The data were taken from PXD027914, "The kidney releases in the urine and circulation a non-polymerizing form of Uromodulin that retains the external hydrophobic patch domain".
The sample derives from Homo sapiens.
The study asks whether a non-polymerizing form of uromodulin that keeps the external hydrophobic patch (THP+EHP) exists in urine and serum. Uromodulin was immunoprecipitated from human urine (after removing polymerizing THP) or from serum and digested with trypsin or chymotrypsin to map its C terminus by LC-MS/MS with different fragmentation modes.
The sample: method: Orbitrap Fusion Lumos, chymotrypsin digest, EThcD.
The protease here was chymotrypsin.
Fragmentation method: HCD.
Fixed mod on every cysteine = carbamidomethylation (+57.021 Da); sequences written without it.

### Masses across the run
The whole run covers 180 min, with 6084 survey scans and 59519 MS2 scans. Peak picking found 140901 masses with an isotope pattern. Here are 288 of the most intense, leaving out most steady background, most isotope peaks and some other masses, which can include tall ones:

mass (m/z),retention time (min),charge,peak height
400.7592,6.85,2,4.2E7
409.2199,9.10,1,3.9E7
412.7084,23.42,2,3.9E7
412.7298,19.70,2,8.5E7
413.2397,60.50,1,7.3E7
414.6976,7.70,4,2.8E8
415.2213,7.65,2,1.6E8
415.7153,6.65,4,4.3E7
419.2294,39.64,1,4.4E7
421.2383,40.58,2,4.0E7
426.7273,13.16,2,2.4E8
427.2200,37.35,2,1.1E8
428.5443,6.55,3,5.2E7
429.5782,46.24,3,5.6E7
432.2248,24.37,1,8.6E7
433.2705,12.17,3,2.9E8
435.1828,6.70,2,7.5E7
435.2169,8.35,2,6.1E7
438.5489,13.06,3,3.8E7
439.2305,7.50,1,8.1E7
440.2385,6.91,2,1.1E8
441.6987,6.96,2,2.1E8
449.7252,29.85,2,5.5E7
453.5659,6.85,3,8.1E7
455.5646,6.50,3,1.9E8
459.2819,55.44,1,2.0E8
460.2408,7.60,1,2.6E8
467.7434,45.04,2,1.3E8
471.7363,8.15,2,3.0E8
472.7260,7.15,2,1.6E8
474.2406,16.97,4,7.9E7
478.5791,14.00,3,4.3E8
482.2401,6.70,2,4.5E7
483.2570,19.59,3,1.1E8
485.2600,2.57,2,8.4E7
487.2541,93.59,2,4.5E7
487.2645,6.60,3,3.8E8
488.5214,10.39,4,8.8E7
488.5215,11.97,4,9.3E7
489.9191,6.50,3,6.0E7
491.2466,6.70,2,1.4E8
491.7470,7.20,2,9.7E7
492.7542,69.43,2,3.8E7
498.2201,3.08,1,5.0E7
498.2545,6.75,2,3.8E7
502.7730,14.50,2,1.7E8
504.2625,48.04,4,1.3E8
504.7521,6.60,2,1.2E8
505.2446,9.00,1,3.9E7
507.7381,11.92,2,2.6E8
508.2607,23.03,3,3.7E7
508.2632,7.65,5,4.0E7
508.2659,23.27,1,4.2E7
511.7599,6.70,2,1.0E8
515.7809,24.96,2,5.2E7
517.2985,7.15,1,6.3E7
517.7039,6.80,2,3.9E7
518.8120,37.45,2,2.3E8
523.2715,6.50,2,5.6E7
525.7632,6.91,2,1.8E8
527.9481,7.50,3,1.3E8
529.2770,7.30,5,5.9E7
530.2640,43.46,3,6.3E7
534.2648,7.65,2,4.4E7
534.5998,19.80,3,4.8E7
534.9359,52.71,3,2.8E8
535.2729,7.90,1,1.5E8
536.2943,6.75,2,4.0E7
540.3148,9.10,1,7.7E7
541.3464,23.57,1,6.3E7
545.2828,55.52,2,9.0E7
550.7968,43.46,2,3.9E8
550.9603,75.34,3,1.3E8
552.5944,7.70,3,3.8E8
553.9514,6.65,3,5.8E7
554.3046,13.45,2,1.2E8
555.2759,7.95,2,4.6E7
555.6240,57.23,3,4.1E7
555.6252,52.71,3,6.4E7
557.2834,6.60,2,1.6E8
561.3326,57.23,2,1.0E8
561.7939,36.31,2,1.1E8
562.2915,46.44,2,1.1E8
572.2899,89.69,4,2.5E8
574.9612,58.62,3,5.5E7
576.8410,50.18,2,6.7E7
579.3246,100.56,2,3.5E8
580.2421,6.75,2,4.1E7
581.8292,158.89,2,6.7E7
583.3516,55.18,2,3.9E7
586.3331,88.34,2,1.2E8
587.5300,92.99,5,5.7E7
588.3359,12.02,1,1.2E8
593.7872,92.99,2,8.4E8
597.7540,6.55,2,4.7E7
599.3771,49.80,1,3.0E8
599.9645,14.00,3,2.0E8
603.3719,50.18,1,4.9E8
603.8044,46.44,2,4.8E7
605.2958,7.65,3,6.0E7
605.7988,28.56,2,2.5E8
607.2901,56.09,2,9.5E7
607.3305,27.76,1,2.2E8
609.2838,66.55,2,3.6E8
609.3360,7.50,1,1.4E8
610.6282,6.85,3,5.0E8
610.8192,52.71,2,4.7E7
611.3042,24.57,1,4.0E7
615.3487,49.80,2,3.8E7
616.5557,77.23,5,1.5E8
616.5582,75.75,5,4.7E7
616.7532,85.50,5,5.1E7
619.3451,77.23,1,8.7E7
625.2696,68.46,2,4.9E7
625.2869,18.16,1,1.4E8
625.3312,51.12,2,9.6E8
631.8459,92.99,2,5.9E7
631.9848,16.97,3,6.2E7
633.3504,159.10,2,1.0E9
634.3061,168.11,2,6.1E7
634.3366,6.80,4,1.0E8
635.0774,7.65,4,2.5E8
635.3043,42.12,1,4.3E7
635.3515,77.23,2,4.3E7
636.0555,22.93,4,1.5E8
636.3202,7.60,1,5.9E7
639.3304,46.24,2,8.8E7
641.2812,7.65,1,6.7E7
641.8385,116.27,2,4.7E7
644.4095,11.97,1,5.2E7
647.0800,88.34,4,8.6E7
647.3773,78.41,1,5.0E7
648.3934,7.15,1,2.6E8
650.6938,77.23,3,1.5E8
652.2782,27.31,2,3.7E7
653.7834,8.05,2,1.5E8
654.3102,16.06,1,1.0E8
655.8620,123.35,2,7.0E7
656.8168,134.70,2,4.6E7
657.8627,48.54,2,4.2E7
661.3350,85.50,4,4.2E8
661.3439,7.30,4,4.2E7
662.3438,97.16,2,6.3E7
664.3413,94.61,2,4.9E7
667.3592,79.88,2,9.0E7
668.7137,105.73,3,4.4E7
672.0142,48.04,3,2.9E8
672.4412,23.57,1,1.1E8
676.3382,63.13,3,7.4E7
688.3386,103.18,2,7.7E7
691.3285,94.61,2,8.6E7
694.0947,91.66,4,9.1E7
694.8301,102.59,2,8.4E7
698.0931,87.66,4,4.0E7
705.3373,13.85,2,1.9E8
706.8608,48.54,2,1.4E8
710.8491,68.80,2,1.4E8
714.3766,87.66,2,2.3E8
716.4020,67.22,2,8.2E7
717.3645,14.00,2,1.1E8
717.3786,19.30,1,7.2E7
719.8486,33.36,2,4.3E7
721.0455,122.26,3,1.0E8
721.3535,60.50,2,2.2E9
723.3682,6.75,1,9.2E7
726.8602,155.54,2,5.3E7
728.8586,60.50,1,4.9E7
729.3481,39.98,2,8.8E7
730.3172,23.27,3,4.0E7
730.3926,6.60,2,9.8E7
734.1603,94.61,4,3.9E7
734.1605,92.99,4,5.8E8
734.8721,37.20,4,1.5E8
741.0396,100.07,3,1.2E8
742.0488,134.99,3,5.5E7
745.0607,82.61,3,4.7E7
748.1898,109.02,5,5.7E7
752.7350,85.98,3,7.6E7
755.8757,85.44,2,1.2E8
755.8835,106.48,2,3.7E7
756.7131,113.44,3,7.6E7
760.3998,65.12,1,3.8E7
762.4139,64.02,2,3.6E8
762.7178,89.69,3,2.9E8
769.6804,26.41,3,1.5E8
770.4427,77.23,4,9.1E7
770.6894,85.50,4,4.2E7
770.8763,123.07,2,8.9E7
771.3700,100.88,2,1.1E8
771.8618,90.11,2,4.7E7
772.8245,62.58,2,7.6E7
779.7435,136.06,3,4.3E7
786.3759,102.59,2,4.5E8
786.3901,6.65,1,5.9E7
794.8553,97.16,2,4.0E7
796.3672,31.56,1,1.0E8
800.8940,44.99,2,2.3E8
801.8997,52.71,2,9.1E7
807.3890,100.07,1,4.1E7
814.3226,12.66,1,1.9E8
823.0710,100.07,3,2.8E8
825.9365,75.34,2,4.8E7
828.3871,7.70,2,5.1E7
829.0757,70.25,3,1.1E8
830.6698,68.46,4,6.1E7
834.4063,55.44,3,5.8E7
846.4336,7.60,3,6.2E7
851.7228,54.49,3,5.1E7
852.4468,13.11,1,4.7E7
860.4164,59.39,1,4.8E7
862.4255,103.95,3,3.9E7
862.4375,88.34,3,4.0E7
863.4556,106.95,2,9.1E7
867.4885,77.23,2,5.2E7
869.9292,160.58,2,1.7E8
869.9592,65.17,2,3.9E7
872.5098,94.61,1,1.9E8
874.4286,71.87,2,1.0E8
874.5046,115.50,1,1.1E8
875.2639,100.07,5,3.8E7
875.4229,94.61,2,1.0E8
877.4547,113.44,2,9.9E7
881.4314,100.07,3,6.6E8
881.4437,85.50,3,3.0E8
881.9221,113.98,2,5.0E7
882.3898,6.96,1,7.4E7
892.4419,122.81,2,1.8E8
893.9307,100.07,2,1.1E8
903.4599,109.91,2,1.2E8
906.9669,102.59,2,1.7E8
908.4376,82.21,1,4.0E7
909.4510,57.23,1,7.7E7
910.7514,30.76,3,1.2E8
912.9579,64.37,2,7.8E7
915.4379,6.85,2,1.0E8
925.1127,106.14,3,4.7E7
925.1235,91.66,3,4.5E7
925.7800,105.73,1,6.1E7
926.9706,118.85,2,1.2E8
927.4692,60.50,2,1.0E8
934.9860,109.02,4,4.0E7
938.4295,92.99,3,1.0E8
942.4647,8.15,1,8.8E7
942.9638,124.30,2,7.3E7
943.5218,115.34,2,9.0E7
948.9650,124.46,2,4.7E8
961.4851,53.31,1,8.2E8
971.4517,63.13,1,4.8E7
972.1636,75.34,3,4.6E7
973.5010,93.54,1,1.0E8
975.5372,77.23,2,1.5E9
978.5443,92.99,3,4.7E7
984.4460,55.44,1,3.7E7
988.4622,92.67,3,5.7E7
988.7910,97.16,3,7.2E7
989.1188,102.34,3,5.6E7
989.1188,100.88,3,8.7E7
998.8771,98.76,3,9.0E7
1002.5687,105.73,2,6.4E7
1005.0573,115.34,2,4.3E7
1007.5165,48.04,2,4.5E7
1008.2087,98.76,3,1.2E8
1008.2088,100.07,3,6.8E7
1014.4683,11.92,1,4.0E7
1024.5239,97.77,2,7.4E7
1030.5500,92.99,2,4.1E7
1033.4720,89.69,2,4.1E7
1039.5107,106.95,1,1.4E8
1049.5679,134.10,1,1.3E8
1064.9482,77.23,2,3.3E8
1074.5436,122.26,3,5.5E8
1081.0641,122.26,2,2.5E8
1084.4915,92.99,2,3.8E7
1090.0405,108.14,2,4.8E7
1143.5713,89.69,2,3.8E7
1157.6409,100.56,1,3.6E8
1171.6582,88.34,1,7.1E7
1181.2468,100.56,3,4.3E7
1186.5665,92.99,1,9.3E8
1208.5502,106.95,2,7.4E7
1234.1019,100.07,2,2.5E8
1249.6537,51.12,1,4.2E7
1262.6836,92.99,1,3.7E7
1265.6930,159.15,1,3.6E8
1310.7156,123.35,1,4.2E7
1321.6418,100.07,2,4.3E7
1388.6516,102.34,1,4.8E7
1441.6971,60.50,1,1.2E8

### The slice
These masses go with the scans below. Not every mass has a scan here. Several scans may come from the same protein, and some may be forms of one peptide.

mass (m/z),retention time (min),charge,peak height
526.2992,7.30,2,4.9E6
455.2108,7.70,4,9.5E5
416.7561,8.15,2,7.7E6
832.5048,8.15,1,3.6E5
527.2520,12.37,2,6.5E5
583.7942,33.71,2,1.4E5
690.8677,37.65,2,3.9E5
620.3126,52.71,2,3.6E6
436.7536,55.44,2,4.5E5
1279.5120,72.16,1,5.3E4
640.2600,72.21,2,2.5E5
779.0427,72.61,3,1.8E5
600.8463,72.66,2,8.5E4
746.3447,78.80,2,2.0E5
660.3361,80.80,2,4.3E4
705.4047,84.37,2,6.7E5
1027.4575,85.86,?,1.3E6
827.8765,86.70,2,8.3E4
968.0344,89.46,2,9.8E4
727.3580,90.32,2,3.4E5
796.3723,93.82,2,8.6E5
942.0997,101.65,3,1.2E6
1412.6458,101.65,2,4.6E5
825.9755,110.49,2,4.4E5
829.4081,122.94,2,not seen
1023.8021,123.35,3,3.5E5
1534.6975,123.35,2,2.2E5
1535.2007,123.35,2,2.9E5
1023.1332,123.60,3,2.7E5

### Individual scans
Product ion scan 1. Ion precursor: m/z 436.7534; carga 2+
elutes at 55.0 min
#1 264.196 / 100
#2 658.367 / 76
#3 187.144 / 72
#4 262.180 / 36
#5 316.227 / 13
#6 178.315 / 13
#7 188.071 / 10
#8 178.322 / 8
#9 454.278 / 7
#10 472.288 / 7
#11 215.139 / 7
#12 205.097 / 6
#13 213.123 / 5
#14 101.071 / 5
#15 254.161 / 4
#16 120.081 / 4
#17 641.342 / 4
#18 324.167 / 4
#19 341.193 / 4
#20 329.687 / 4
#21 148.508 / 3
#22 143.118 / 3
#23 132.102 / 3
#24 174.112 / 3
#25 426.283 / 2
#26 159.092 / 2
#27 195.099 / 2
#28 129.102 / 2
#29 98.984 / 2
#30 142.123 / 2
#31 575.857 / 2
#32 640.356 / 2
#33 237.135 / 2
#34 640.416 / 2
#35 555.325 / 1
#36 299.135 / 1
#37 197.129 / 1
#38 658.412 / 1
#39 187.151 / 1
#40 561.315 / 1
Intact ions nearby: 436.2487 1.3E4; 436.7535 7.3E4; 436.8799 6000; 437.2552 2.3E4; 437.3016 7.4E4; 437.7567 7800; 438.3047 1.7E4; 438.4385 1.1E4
Ranked matches:
- TLPRSLW [98%]
From: Immunoglobulin delta heavy chain (P0DOX3) (or a close relative)
Explained peaks: y5 at 658.37; a2 at 187.14; int. LPRS at 454.28; b2 at 215.14; y1 at 205.10; int. PR at 254.16; y5-NH3 at 641.34; int. PRS at 341.19; y5²⁺ at 329.69; immonium W at 159.09; y5-H2O at 640.36; b5 at 555.33; b2-H2O at 197.13; y4 at 561.32

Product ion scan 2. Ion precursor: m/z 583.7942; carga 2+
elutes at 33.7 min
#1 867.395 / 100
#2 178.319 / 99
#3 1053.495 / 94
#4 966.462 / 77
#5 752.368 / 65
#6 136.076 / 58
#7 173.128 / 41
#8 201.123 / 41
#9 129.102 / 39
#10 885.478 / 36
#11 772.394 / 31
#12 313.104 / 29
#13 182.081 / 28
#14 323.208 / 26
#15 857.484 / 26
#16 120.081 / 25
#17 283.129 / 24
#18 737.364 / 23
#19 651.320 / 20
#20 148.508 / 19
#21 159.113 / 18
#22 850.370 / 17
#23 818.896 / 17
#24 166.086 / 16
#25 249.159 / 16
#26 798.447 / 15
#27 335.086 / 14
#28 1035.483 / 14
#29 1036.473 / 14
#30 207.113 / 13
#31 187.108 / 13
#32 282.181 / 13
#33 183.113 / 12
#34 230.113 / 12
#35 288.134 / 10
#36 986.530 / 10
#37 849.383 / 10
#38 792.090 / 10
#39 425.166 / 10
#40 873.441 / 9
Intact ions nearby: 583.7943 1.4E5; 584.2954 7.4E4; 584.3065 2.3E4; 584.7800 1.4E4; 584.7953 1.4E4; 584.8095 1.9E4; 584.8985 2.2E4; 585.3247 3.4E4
Ranked matches:
- ISVDTSRNQF [99%]
From: Immunoglobulin delta heavy chain (P0DOX3)
Explained peaks: y7 at 867.40; y9 at 1053.50; y8 at 966.46; y6 at 752.37; a2 at 173.13; b2 at 201.12; immonium F at 120.08; y5 at 651.32; int. SV-CO at 159.11; y7-NH3 at 850.37; y1 at 166.09; y9-H2O at 1035.48; y9-NH3 at 1036.47; int. SV at 187.11; b3-H2O at 282.18; b2-H2O at 183.11; y7-H2O at 849.38; b8 at 873.44

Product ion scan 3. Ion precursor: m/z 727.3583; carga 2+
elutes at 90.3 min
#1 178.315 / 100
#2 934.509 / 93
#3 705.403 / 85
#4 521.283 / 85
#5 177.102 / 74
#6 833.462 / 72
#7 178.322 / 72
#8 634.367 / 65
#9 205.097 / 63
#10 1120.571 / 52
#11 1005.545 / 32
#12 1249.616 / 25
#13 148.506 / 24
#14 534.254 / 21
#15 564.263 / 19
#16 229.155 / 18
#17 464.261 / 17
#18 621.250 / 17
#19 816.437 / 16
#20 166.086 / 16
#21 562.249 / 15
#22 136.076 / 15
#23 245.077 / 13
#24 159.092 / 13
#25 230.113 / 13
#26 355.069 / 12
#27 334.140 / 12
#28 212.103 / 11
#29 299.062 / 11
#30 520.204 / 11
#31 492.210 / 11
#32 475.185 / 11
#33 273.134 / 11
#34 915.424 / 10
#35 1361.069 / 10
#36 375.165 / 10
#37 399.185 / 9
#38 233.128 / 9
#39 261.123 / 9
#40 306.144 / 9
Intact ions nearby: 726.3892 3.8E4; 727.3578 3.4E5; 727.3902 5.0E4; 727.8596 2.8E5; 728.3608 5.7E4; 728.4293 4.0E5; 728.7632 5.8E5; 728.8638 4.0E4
Ranked matches:
- GFEN[+0.9840]ATQALGRAAF [99%]
From: Galectin-3-binding protein (LGALS3BP, Q08380)
Explained peaks: y9 at 934.51; y7 at 705.40; y5 at 521.28; a2 at 177.10; y8 at 833.46; y6 at 634.37; b2 at 205.10; y11 at 1120.57; y10 at 1005.55; y12 at 1249.62; y4 at 464.26; b6 at 621.25; y8-NH3 at 816.44; y1 at 166.09; int. EN[+0.9840] at 245.08; int. TQ at 230.11; b3 at 334.14; int. TQ-H2O at 212.10; b5 at 520.20; a5 at 492.21; b9-H2O at 915.42; a3 at 306.14

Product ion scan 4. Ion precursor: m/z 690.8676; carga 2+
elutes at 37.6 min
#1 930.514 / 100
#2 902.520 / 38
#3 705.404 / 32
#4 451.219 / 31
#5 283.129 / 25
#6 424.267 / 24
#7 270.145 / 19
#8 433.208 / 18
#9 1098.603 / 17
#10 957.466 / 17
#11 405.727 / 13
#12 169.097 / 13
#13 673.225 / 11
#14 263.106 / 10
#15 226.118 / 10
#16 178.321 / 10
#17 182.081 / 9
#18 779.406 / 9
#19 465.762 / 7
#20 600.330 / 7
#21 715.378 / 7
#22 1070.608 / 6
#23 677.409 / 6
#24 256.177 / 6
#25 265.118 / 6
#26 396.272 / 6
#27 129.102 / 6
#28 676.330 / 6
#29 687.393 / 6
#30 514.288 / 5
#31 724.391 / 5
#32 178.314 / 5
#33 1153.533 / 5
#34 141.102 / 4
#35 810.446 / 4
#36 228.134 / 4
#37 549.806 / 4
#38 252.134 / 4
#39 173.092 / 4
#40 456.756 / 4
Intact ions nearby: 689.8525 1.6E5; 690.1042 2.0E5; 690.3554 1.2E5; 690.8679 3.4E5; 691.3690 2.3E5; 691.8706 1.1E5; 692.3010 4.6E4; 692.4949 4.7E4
Ranked matches:
- RVPAPPSPQPATY [99%]
From: Immunoglobulin delta heavy chain (P0DOX3) (or a close relative)
Explained peaks: b9 at 930.51; a9 at 902.52; b7 at 705.40; y4 at 451.22; y2 at 283.13; b4 at 424.27; int. PAT at 270.15; y4-H2O at 433.21; b11 at 1098.60; y9 at 957.47; int. PA at 169.10; int. PQ at 226.12; y1 at 182.08; b9²⁺ at 465.76; b12²⁺ at 600.33; a11 at 1070.61; a7 at 677.41; b2 at 256.18; y2-H2O at 265.12; a4 at 396.27; y6 at 676.33; b7-H2O at 687.39; b10²⁺ at 514.29; int. PA-CO at 141.10; b11²⁺ at 549.81; int. PAT-H2O at 252.13; int. AT at 173.09; b9-H2O²⁺ at 456.76

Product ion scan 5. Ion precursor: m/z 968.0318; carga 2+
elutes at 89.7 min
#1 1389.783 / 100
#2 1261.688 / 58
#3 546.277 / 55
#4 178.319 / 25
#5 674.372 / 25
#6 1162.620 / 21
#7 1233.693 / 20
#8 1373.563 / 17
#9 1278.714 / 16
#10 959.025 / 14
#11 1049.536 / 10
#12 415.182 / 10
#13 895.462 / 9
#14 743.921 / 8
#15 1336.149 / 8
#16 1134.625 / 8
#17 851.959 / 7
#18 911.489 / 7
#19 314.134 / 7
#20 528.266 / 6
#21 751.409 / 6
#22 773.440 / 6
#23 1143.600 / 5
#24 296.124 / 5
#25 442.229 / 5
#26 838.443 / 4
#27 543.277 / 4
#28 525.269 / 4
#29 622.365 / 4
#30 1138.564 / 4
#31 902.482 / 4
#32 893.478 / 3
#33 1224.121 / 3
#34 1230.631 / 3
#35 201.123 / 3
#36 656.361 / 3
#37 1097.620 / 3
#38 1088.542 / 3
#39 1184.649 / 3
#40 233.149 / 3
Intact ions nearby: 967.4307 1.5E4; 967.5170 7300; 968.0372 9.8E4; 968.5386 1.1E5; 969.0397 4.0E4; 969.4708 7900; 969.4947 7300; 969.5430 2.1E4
Ranked matches:
- RLQ[-17.0265]LQESGPGLVKPSETL [35%]
- RLQLQ[-17.0265]ESGPGLVKPSETL [35%]
From: Immunoglobulin delta heavy chain (P0DOX3), if the peptide is right
Explained peaks (best match): b13 at 1389.78; b12 at 1261.69; y5 at 546.28; y6 at 674.37; b11 at 1162.62; a12 at 1233.69; parent-H2O²⁺ at 959.03; b10 at 1049.54; int. PSET at 415.18; b8 at 895.46; b14²⁺ at 743.92; a11 at 1134.63; b16²⁺ at 851.96; int. PSE at 314.13; y5-H2O at 528.27; b6 at 751.41; y7 at 773.44; int. PSE-H2O at 296.12; int. KPSE at 442.23; b7 at 838.44; b10²⁺ at 525.27; b5 at 622.37; b17²⁺ at 902.48; b17-H2O²⁺ at 893.48; y6-H2O at 656.36; y11 at 1097.62; y12 at 1184.65; y2 at 233.15

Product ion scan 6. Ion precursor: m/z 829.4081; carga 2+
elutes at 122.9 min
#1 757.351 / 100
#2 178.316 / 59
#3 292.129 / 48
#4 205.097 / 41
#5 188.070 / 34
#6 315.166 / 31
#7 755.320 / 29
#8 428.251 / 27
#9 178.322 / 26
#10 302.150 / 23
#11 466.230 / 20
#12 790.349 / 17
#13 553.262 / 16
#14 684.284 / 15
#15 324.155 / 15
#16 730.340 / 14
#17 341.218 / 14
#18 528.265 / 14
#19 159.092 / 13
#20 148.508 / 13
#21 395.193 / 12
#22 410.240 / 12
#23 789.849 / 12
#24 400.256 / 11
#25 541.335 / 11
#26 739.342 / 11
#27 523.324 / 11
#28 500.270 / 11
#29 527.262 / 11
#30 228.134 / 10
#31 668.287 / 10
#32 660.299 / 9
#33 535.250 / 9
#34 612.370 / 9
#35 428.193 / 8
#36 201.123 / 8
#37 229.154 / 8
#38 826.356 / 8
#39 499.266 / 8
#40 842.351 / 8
Ranked matches:
- SLNLLASSDPPEAASW [99%]
From: Immunoglobulin delta heavy chain (P0DOX3) (or a close relative)
Explained peaks: y7 at 757.35; y2 at 292.13; y1 at 205.10; b3 at 315.17; b4 at 428.25; int. PPEAA at 466.23; int. PPEAAS at 553.26; int. PPE at 324.16; int. LNL at 341.22; immonium W at 159.09; int. PPEA at 395.19; b4-H2O at 410.24; a4 at 400.26; b5 at 541.34; y7-H2O at 739.34; b5-H2O at 523.32; int. LN at 228.13; y6 at 660.30; b6 at 612.37; b2 at 201.12

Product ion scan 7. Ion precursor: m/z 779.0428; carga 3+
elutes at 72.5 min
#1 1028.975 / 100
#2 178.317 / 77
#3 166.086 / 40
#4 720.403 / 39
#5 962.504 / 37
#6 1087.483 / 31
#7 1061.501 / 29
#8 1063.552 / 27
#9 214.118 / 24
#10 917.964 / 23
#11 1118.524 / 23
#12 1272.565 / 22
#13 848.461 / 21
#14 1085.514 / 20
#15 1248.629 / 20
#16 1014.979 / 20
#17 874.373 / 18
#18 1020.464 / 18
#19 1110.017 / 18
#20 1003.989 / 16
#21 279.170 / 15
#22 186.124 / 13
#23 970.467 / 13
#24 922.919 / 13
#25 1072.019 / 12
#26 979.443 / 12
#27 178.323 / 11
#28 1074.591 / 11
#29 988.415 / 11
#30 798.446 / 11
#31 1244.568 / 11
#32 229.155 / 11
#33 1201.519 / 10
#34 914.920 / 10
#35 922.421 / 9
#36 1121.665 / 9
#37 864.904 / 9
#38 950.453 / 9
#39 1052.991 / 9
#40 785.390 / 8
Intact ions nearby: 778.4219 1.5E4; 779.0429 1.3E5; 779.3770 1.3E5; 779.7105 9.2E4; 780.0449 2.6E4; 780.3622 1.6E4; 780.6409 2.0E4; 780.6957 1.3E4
Ranked matches:
- VNDGDMRLADGGATNQGRVEIF [99%]
From: Galectin-3-binding protein (LGALS3BP, Q08380)
Explained peaks: b20²⁺ at 1028.98; y1 at 166.09; y6 at 720.40; y8 at 962.50; b10 at 1087.48; y20²⁺ at 1061.50; y9 at 1063.55; b2 at 214.12; y17²⁺ at 917.96; y21²⁺ at 1118.52; b13 at 1272.57; y7 at 848.46; b21²⁺ at 1085.51; y12 at 1248.63; b20-NH3²⁺ at 1020.46; y21-NH3²⁺ at 1110.02; y19²⁺ at 1003.99; y2 at 279.17; a2 at 186.12; a13 at 1244.57; b12 at 1201.52; b18²⁺ at 914.92; y20-NH3²⁺ at 1052.99

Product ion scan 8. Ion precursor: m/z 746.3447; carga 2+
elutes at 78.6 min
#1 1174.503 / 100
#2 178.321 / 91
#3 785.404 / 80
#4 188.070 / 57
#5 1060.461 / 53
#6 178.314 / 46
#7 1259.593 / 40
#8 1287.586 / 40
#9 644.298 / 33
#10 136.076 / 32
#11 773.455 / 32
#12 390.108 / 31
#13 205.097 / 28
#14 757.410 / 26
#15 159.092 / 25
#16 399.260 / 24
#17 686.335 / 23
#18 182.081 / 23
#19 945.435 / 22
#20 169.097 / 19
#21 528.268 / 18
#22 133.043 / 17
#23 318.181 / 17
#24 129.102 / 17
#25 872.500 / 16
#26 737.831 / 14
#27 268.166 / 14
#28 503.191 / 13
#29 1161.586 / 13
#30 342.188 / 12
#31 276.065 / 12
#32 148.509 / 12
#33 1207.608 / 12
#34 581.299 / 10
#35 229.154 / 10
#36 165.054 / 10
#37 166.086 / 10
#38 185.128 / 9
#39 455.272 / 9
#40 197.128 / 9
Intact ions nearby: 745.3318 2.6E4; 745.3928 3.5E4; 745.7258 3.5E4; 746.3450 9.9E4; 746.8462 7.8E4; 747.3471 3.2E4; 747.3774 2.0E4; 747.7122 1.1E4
Ranked matches:
- RGQWGTVCDNLW [99%]
From: Galectin-3-binding protein (LGALS3BP, Q08380)
Explained peaks: b10 at 1174.50; b7 at 785.40; b9 at 1060.46; a11 at 1259.59; b11 at 1287.59; b11²⁺ at 644.30; int. CDN at 390.11; y1 at 205.10; a7 at 757.41; immonium W at 159.09; b6 at 686.34; b8 at 945.44; b4 at 528.27; immonium C(cam) at 133.04; y2 at 318.18; parent-NH3²⁺ at 737.83; int. CDNL at 503.19; b3 at 342.19; int. CD at 276.07

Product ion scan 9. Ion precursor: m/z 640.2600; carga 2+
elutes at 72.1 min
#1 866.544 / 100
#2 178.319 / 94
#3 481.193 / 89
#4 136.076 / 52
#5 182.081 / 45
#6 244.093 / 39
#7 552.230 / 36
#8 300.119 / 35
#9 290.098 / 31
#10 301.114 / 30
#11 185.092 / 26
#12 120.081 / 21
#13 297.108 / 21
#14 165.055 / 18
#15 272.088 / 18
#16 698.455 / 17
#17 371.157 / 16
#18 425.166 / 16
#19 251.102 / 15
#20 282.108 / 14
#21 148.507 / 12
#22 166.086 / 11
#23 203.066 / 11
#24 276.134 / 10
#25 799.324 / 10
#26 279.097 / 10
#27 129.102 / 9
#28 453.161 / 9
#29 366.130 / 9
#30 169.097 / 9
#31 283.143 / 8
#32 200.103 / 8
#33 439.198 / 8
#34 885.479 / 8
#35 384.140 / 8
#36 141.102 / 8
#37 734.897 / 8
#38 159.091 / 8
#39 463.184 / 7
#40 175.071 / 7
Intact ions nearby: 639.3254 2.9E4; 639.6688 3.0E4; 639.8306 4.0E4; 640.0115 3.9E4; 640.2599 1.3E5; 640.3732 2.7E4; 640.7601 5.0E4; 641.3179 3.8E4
Ranked matches:
- SSDYFQAPSDY [99%]
From: Galectin-3-binding protein (LGALS3BP, Q08380)
Explained peaks: y4 at 481.19; immonium Y at 136.08; y1 at 182.08; y5 at 552.23; int. PSD at 300.12; b3 at 290.10; int. PS at 185.09; immonium F at 120.08; y2 at 297.11; b3-H2O at 272.09; int. APSD at 371.16; a4 at 425.17; int. PSD-H2O at 282.11; int. SD at 203.07; int. FQ at 276.13; b7 at 799.32; y2-H2O at 279.10; b4 at 453.16; y3-H2O at 366.13; int. AP at 169.10; int. QA at 200.10; int. YFQ at 439.20; y3 at 384.14; int. AP-CO at 141.10; y4-H2O at 463.18; b2 at 175.07

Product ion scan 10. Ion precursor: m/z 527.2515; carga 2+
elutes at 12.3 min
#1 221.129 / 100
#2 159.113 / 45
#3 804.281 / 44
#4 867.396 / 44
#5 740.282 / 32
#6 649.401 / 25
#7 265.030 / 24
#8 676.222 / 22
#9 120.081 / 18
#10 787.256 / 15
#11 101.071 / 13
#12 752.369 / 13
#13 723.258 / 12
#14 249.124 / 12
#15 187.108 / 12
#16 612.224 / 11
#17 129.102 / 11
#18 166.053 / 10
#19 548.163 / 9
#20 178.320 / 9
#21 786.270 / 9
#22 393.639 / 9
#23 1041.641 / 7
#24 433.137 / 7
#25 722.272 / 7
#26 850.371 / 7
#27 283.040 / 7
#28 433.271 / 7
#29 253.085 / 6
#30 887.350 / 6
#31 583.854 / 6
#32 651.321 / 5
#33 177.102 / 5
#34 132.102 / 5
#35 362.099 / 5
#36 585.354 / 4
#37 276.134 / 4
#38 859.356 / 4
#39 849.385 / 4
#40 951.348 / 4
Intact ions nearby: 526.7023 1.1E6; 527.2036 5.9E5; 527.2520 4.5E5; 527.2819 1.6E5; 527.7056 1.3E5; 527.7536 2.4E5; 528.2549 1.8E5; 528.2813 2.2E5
Compared with scan 2, this peptide measures about 113.09 Da lighter. Recurring here: scan 2's y5, y6 and y7.
Ranked matches:
- SVDTSRNQF [90%]
From: Immunoglobulin delta heavy chain (P0DOX3)
Explained peaks: a2 at 159.11; y7 at 867.40; immonium F at 120.08; immonium Q at 101.07; y6 at 752.37; b2 at 187.11; y7-NH3 at 850.37; y5 at 651.32; y2-H2O at 276.13; y7-H2O at 849.39

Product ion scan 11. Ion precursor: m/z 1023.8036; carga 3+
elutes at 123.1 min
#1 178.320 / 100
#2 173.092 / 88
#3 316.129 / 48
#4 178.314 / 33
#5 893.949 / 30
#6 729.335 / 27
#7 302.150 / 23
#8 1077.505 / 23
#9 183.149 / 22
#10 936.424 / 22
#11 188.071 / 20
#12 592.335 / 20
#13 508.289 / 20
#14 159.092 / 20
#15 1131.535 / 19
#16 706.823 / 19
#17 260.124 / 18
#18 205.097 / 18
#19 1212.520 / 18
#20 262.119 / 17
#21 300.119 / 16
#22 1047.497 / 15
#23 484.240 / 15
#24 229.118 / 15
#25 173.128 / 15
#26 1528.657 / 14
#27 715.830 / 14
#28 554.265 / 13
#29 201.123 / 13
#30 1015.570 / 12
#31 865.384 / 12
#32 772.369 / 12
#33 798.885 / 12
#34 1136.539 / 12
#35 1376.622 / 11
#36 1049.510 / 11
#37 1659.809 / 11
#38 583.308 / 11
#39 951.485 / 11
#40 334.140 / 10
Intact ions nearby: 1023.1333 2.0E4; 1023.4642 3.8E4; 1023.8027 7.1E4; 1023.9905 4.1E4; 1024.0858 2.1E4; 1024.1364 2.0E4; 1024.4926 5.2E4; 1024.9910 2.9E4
Ranked matches:
- GQGSGPIMLDEVQCTGTEASLADCKSLGW with an M+2 precursor [60%]
From: Galectin-3-binding protein (LGALS3BP, Q08380), if the peptide is right
Explained peaks: y8 at 936.42; immonium W at 159.09; y1 at 205.10; y2 at 262.12; y7 at 865.38; y10 at 1136.54; y9 at 1049.51

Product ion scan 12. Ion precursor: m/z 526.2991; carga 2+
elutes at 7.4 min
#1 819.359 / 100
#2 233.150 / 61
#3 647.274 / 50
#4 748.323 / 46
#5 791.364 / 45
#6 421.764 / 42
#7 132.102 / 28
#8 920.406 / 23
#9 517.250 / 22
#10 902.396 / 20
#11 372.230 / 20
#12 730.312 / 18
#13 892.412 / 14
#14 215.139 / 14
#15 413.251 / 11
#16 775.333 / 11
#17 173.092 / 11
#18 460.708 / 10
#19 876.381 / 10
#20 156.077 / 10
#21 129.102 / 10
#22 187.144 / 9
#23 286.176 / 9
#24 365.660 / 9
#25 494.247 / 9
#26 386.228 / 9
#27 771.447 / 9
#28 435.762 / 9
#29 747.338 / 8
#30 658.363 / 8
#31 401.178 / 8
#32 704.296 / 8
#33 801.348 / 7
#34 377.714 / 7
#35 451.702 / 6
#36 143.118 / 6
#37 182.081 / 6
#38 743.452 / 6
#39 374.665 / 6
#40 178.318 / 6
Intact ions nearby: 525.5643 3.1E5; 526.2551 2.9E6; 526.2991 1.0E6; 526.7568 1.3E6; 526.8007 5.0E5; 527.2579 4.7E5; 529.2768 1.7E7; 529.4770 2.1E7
Ranked matches:
- SARKSQLVY [35%]
From: Galectin-3-binding protein (LGALS3BP, Q08380), if the peptide is right
Explained peaks: b7²⁺ at 386.23; b7 at 771.45; b8²⁺ at 435.76; b6 at 658.36; b7-NH3²⁺ at 377.71; y1 at 182.08; a7 at 743.45

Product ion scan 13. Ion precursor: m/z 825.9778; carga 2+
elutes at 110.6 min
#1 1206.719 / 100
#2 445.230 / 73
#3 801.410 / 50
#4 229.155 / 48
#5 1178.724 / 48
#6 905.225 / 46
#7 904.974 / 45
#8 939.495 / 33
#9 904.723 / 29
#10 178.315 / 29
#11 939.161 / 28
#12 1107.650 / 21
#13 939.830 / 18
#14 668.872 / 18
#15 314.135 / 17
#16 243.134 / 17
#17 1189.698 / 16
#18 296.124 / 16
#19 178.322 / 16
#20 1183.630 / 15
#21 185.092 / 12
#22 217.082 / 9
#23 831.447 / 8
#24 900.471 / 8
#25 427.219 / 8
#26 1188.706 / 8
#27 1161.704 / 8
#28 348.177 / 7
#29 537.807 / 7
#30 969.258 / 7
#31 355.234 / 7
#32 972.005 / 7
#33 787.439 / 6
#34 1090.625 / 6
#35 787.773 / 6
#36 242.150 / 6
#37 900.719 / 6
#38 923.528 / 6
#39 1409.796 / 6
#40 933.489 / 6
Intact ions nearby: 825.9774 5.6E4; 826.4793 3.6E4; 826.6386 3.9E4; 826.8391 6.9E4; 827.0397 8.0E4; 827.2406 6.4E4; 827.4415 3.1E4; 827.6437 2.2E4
Ranked matches:
- QLLLPRSDLAVPSEL [99%]
From: Galectin-3-binding protein (LGALS3BP, Q08380)
Explained peaks: b11 at 1206.72; y4 at 445.23; a11 at 1178.72; b10 at 1107.65; int. PSE at 314.14; y2-H2O at 243.13; b11-NH3 at 1189.70; int. PSE-H2O at 296.12; y11 at 1183.63; y4-H2O at 427.22; b11-H2O at 1188.71; y3 at 348.18; b3 at 355.23; b10-NH3 at 1090.63; b2 at 242.15; b8 at 923.53; y13 at 1409.80

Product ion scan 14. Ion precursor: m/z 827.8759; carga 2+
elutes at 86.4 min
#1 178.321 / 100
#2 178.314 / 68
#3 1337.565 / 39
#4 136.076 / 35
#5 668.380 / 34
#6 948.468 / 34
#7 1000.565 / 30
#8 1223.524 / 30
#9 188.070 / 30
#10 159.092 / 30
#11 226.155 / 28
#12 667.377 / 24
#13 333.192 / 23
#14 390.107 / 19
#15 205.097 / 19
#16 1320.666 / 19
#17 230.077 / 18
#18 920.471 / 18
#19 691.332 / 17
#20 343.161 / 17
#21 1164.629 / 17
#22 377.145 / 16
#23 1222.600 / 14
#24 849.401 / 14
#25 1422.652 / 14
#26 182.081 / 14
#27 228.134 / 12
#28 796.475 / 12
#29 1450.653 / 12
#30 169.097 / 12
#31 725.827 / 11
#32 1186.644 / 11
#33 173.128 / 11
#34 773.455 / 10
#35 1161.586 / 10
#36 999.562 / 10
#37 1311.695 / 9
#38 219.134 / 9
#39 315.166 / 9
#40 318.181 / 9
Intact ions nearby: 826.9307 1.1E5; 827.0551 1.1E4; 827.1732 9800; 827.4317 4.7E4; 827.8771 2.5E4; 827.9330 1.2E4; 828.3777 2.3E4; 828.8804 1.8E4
Against scan 8, the neutral mass is about 163.06 Da heavier. The peaks in common include that scan's y1 and y2. Moved by the same mass: scan 8's b4 to 691.33 (b5 here), b6 to 849.40 (b7 here), b7 to 948.47 (b8 here), b9 to 1223.52 (b10 here), b10 to 1337.57 (b11 here).
Ranked matches:
- YRGQWGTVCDNLW [99%]
From: Galectin-3-binding protein (LGALS3BP, Q08380)
Explained peaks: b11 at 1337.57; immonium Y at 136.08; b8 at 948.47; b10 at 1223.52; immonium W at 159.09; int. CDN at 390.11; y1 at 205.10; a8 at 920.47; b5 at 691.33; int. DNL at 343.16; b7 at 849.40; a12 at 1422.65; b12 at 1450.65; b12²⁺ at 725.83; y2 at 318.18

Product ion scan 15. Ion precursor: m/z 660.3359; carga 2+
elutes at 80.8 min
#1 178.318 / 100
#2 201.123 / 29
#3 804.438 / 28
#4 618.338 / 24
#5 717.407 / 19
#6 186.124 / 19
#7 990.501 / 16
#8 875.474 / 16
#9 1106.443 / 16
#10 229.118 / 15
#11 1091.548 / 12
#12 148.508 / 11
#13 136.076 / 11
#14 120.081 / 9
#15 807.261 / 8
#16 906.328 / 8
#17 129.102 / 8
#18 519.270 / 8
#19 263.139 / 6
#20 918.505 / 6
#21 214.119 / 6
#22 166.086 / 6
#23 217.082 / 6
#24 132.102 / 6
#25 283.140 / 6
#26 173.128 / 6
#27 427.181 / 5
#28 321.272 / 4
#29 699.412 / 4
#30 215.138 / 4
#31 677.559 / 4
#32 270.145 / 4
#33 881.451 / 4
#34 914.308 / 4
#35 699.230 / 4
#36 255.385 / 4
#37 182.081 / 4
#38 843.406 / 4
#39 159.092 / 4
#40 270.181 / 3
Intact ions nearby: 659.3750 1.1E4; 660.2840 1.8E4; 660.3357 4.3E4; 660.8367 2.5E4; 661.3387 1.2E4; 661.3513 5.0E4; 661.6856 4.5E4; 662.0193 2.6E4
Ranked matches:
- DLTDASVVCRAL [99%]
From: Galectin-3-binding protein (LGALS3BP, Q08380)
Explained peaks: a2 at 201.12; y7 at 804.44; y5 at 618.34; y6 at 717.41; y9 at 990.50; y8 at 875.47; b2 at 229.12; y10 at 1091.55; y4 at 519.27; y1 at 132.10; b4-H2O at 427.18

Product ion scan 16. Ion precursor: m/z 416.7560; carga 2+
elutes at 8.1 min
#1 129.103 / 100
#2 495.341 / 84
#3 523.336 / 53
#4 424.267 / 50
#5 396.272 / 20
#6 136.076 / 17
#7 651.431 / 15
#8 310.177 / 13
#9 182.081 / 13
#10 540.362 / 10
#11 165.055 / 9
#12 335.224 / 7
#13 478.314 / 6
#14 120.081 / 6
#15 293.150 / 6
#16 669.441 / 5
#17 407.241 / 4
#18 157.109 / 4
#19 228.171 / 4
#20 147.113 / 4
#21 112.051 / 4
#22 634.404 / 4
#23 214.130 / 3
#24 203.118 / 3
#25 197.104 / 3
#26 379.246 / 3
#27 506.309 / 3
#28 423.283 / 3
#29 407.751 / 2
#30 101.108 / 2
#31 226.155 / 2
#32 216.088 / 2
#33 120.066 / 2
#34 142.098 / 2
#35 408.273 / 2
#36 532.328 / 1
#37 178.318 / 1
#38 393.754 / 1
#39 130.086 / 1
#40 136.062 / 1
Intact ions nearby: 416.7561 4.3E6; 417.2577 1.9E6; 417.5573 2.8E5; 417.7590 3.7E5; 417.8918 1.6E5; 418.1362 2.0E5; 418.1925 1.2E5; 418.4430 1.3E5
Ranked matches:
- RGPLVKY [99%]
From: Galectin-3-binding protein (LGALS3BP, Q08380)
Explained peaks: a5 at 495.34; b5 at 523.34; b4 at 424.27; a4 at 396.27; immonium Y at 136.08; b6 at 651.43; y2 at 310.18; y1 at 182.08; y2-NH3 at 293.15; b4-NH3 at 407.24; b6-NH3 at 634.40; b2 at 214.13; b2-NH3 at 197.10; b5-NH3 at 506.31; parent-H2O²⁺ at 407.75; immonium K at 101.11

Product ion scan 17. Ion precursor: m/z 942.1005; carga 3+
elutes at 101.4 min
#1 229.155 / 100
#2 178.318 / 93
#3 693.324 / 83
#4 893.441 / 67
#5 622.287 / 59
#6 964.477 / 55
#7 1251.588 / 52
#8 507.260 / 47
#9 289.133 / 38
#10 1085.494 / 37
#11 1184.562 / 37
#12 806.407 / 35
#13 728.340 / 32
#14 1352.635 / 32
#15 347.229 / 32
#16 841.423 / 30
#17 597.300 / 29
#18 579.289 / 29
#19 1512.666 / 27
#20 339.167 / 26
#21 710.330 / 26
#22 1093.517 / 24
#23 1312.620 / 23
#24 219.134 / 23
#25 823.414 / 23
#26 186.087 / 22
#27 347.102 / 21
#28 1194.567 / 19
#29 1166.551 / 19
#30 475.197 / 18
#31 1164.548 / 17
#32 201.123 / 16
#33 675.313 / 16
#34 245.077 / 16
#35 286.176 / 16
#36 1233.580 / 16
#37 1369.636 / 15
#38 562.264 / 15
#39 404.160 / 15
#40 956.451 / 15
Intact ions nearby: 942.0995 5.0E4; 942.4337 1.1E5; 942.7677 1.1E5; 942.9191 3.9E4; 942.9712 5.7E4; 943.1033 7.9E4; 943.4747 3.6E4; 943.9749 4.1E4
Ranked matches:
- GQGSGPIMLDEVQCTGTEASLADCKSL [99%]
From: Galectin-3-binding protein (LGALS3BP, Q08380)
Explained peaks: y6 at 693.32; y8 at 893.44; y5 at 622.29; y9 at 964.48; y12 at 1251.59; y4 at 507.26; int. CK at 289.13; b11 at 1085.49; b12 at 1184.56; y7 at 806.41; b8 at 728.34; y13 at 1352.64; y3 at 347.23; b9 at 841.42; b7 at 597.30; b7-H2O at 579.29; y14 at 1512.67; b8-H2O at 710.33; y10 at 1093.52; b13 at 1312.62; y2 at 219.13; b9-H2O at 823.41; b2 at 186.09; int. ADC at 347.10; y11 at 1194.57; b12-H2O at 1166.55; int. ADCK at 475.20; y2-H2O at 201.12; y6-H2O at 675.31; int. DE at 245.08; y12-H2O at 1233.58; int. DCK at 404.16; b10 at 956.45

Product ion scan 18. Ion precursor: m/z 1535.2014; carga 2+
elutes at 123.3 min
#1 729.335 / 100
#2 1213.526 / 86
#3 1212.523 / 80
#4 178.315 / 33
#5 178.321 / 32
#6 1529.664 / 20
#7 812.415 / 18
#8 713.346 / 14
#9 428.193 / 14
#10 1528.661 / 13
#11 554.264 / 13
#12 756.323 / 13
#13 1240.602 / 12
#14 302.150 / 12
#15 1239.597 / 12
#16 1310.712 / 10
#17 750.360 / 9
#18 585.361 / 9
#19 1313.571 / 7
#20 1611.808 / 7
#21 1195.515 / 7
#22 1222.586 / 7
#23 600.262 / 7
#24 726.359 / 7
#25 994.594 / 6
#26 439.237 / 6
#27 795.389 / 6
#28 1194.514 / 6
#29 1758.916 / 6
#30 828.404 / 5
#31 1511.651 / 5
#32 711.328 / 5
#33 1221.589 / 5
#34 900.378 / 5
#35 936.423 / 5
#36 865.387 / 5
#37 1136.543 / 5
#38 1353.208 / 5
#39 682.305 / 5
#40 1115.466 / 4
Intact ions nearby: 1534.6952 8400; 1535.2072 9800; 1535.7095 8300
Ranked matches:
- GQGSGPIMLDEVQCTGTEASLADCKSLGW with an M+2 precursor [60%]
From: Galectin-3-binding protein (LGALS3BP, Q08380), if the peptide is right
Explained peaks: y6 at 750.36; y8 at 936.42; y7 at 865.39; y10 at 1136.54

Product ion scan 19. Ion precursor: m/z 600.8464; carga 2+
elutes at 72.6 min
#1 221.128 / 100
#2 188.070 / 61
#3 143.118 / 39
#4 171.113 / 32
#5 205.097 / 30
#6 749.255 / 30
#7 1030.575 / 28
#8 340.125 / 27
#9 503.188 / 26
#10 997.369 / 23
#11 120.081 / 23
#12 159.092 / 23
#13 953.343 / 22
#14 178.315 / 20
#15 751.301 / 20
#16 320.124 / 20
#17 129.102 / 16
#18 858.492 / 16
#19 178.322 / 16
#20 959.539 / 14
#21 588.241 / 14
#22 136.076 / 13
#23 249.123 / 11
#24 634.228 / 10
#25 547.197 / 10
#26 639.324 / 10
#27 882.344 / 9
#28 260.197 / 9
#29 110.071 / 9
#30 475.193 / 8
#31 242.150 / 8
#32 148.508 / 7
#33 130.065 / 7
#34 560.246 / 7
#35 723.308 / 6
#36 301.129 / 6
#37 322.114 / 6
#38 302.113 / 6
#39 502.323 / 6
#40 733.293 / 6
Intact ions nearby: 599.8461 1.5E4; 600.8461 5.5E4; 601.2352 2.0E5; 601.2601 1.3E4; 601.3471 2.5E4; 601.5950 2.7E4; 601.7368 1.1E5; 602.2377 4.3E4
Ranked matches:
- AVATGDALLEKL [90%]
From: Galectin-3-binding protein (LGALS3BP, Q08380)
Explained peaks: a2 at 143.12; b2 at 171.11; y10 at 1030.58; y8 at 858.49; y9 at 959.54; y2 at 260.20; b3 at 242.15; y4 at 502.32

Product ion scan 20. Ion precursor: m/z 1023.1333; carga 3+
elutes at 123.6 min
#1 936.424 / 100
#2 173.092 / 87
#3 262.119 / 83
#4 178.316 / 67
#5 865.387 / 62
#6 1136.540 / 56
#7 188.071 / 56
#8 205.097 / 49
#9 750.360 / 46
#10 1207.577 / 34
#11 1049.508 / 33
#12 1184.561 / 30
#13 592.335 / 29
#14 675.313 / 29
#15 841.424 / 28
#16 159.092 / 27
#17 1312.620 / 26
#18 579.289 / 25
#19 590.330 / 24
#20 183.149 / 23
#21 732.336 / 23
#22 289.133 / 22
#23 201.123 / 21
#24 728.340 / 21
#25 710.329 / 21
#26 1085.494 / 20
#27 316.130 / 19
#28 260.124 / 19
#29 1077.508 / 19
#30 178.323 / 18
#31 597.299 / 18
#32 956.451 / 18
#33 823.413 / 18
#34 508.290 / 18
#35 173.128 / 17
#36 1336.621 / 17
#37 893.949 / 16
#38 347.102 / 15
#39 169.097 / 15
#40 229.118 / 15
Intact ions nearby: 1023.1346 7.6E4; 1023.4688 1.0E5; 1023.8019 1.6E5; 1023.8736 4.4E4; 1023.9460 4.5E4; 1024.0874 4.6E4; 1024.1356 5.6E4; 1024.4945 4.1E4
Compared with scan 17, this peptide measures about 243.10 Da heavier. The peaks in common include scan 17's b7, b8, b9, b10, b11, b12 and b13. Moved by the same mass: that scan's y3 to 590.33 (y5 here), y4 to 750.36 (y6 here), y5 to 865.39 (y7 here), y6 to 936.42 (y8 here), y7 to 1049.51 (y9 here).
Ranked matches:
- GQGSGPIMLDEVQCTGTEASLADCKSLGW [99%]
From: Galectin-3-binding protein (LGALS3BP, Q08380)
Explained peaks: y8 at 936.42; y2 at 262.12; y7 at 865.39; y10 at 1136.54; y1 at 205.10; y6 at 750.36; y11 at 1207.58; y9 at 1049.51; b12 at 1184.56; b9 at 841.42; immonium W at 159.09; b13 at 1312.62; b7-H2O at 579.29; y5 at 590.33; int. CK at 289.13; int. SL at 201.12; b8 at 728.34; b8-H2O at 710.33; b11 at 1085.49; int. TGT at 260.12; b7 at 597.30; b10 at 956.45; b9-H2O at 823.41; int. SL-CO at 173.13; y12 at 1336.62; int. ADC at 347.10; int. LD at 229.12

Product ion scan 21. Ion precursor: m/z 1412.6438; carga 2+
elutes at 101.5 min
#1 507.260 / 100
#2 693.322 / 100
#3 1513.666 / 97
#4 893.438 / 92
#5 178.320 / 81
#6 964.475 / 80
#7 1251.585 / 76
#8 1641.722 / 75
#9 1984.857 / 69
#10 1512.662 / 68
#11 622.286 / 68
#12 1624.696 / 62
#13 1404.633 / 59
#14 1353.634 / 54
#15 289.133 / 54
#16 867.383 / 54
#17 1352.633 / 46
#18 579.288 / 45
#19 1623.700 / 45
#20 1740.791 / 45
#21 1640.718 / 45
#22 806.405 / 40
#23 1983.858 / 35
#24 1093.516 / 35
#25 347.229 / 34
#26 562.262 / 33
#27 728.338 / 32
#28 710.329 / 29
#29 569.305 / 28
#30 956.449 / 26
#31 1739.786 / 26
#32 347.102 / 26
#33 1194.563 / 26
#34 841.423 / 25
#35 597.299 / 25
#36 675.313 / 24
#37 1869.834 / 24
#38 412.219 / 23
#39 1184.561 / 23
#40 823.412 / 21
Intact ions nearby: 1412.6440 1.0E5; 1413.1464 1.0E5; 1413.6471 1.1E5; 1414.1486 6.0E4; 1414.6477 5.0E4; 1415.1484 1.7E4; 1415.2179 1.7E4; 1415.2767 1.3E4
Same neutral mass as scan 17, at another charge and at about the same time. Recurring here: scan 17's y7, y8, y9, y10, y11, y12, y13 and y14.
Ranked matches:
- GQGSGPIMLDEVQCTGTEASLADCKSL [99%]
From: Galectin-3-binding protein (LGALS3BP, Q08380)
Explained peaks: y4 at 507.26; y6 at 693.32; y14 13C at 1513.67; y8 at 893.44; y9 at 964.48; y12 at 1251.59; y15 13C at 1641.72; y18 13C at 1984.86; y14 at 1512.66; y5 at 622.29; y15-NH3 13C at 1624.70; y13 13C at 1353.63; int. CK at 289.13; y13 at 1352.63; b7-H2O at 579.29; y15-NH3 at 1623.70; y16 13C at 1740.79; y15 at 1640.72; y7 at 806.41; y18 at 1983.86; y10 at 1093.52; y3 at 347.23; b8 at 728.34; b8-H2O at 710.33; a7 at 569.31; b10 at 956.45; y16 at 1739.79; int. ADC at 347.10; y11 at 1194.56; b9 at 841.42; b7 at 597.30; y6-H2O at 675.31; b12 at 1184.56; b9-H2O at 823.41

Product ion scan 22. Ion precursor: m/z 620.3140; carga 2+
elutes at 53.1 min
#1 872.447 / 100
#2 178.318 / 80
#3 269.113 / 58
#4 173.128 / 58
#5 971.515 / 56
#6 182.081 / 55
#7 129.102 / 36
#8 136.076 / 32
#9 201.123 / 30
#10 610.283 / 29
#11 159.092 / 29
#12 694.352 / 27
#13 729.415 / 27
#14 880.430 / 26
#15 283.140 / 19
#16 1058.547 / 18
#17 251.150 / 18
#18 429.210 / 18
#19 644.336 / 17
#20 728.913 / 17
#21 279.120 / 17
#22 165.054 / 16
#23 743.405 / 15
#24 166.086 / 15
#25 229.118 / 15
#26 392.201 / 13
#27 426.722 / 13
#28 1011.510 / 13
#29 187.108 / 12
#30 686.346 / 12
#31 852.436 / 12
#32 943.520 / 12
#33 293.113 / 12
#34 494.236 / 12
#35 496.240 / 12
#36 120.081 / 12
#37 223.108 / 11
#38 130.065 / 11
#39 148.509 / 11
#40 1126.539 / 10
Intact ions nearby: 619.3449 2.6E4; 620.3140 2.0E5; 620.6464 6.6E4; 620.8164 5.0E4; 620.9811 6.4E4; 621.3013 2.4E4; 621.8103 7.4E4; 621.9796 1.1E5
Ranked matches:
- LN[+0.9840]ASRSLEVSY [99%]
From: Immunoglobulin delta heavy chain (P0DOX3) (or a close relative)
Explained peaks: b8 at 872.45; y2 at 269.11; b9 at 971.52; y1 at 182.08; immonium Y at 136.08; a2 at 201.12; b10 at 1058.55; b7 at 743.41; b2 at 229.12; y9 at 1011.51; int. VS at 187.11; a9 at 943.52; y10 at 1126.54

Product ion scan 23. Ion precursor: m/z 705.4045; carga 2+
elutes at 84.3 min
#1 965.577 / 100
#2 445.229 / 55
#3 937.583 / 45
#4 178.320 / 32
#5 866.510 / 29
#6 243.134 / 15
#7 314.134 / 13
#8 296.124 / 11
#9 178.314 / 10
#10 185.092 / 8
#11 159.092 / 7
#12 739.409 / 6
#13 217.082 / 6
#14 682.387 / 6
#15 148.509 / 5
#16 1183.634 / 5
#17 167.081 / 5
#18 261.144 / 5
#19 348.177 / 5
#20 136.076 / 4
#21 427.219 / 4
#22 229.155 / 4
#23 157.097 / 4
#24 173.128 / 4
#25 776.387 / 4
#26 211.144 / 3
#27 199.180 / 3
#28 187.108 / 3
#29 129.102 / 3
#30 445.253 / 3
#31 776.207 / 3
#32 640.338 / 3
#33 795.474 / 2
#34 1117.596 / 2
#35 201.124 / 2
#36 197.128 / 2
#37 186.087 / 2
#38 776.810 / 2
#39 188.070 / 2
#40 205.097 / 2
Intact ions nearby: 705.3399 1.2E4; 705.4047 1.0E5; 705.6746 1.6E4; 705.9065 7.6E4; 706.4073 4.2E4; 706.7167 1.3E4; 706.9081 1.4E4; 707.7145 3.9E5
Relative to scan 13, the neutral mass is about 241.15 Da lighter. Shared peaks include that scan's y3, y4 and y11. Shifted by that mass: scan 13's b8 to 682.39 (b6 here), b10 to 866.51 (b8 here), b11 to 965.58 (b9 here).
Ranked matches:
- LLPRSDLAVPSEL [99%]
From: Galectin-3-binding protein (LGALS3BP, Q08380)
Explained peaks: b9 at 965.58; y4 at 445.23; a9 at 937.58; b8 at 866.51; y2-H2O at 243.13; int. PSE at 314.13; int. PSE-H2O at 296.12; int. PS at 185.09; int. SE at 217.08; b6 at 682.39; y11 at 1183.63; int. PS-H2O at 167.08; y2 at 261.14; y3 at 348.18; y4-H2O at 427.22; int. PS-CO at 157.10; int. LP at 211.14; a2 at 199.18; int. PRSDLA at 640.34; b7 at 795.47; int. VP at 197.13

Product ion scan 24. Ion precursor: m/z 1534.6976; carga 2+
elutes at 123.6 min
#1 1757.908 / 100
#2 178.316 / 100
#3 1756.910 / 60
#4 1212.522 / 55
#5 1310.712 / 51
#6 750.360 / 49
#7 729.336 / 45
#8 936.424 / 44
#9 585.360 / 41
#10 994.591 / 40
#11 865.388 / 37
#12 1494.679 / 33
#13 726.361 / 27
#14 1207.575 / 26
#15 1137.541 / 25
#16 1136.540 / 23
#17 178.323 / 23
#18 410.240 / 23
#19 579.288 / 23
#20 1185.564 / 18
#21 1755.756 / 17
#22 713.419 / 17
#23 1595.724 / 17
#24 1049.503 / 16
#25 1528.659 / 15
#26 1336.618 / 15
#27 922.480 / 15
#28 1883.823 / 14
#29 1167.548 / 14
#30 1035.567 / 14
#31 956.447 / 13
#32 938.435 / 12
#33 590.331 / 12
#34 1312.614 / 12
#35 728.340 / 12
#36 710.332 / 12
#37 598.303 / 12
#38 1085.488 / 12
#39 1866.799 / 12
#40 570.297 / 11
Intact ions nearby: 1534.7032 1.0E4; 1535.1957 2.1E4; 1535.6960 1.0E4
Ranked matches:
- GQGSGPIMLDEVQCTGTEASLADCKSLGW with an M+1 precursor [99%]
From: Galectin-3-binding protein (LGALS3BP, Q08380)
Explained peaks: y6 at 750.36; y8 at 936.42; y7 at 865.39; y14 at 1494.68; y11 at 1207.58; y10 13C at 1137.54; y10 at 1136.54; b7-H2O at 579.29; y16 at 1755.76; y15 at 1595.72; y9 at 1049.50; y12 at 1336.62; y17 at 1883.82; b12-NH3 at 1167.55; b10 at 956.45; b10-H2O at 938.44; y5 at 590.33; b13 at 1312.61; b8 at 728.34; b8-H2O at 710.33; b11 at 1085.49; y17-NH3 at 1866.80; int. PIMLD at 570.30

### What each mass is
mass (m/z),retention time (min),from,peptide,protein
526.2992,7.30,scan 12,SARKSQLVY (only a guess),"LGALS3BP, if the peptide is right"
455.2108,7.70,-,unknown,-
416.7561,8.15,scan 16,RGPLVKY,LGALS3BP
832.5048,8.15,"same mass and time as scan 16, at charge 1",RGPLVKY,LGALS3BP
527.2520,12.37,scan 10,SVDTSRNQF,Immunoglobulin delta heavy chain (P0DOX3)
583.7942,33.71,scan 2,ISVDTSRNQF,Immunoglobulin delta heavy chain (P0DOX3)
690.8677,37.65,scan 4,RVPAPPSPQPATY,Immunoglobulin delta heavy chain (P0DOX3) (or a close relative)
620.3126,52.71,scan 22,LN[+0.9840]ASRSLEVSY,Immunoglobulin delta heavy chain (P0DOX3) (or a close relative)
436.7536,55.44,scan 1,TLPRSLW,Immunoglobulin delta heavy chain (P0DOX3) (or a close relative)
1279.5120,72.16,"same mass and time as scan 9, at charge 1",SSDYFQAPSDY,LGALS3BP
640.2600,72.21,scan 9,SSDYFQAPSDY,LGALS3BP
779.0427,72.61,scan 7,VNDGDMRLADGGATNQGRVEIF,LGALS3BP
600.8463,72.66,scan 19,AVATGDALLEKL,LGALS3BP
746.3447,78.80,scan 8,RGQWGTVCDNLW,LGALS3BP
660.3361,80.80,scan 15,DLTDASVVCRAL,LGALS3BP
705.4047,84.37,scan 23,LLPRSDLAVPSEL,LGALS3BP
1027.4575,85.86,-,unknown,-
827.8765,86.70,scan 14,YRGQWGTVCDNLW,LGALS3BP
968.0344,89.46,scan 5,RLQ[-17.0265]LQESGPGLVKPSETL (only a guess),"Immunoglobulin delta heavy chain (P0DOX3), if the peptide is right"
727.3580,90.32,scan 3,GFEN[+0.9840]ATQALGRAAF,LGALS3BP
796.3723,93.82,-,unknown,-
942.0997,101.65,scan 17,GQGSGPIMLDEVQCTGTEASLADCKSL,LGALS3BP
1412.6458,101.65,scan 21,GQGSGPIMLDEVQCTGTEASLADCKSL,LGALS3BP
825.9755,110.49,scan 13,QLLLPRSDLAVPSEL,LGALS3BP
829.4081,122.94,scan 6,SLNLLASSDPPEAASW,Immunoglobulin delta heavy chain (P0DOX3) (or a close relative)
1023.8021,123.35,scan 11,GQGSGPIMLDEVQCTGTEASLADCKSLGW with an M+2 precursor (uncertain),"LGALS3BP, if the peptide is right"
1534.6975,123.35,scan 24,GQGSGPIMLDEVQCTGTEASLADCKSLGW with an M+1 precursor,LGALS3BP
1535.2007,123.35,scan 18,GQGSGPIMLDEVQCTGTEASLADCKSLGW with an M+2 precursor (uncertain),"LGALS3BP, if the peptide is right"
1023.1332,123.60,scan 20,GQGSGPIMLDEVQCTGTEASLADCKSLGW,LGALS3BP

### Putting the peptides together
- Scans 1, 2, 4, 6, 10 and 22: 6 peptides of Immunoglobulin delta heavy chain (P0DOX3). These scans cover residues 71-80, 364-370, 405-420, 470-482 and 495-505 of its 512 residues. 4 of the peptides could also come from a close relative. Scan 5 may belong here too.
- Scans 3, 7, 8, 9, 13, 14, 15, 16, 17, 19, 20, 21, 23 and 24: 12 peptides of Galectin-3-binding protein (LGALS3BP, Q08380). These scans cover residues 19-108, 267-278, 305-319 and 436-453 of its 585 residues. Scans 11, 12 and 18 may belong here too.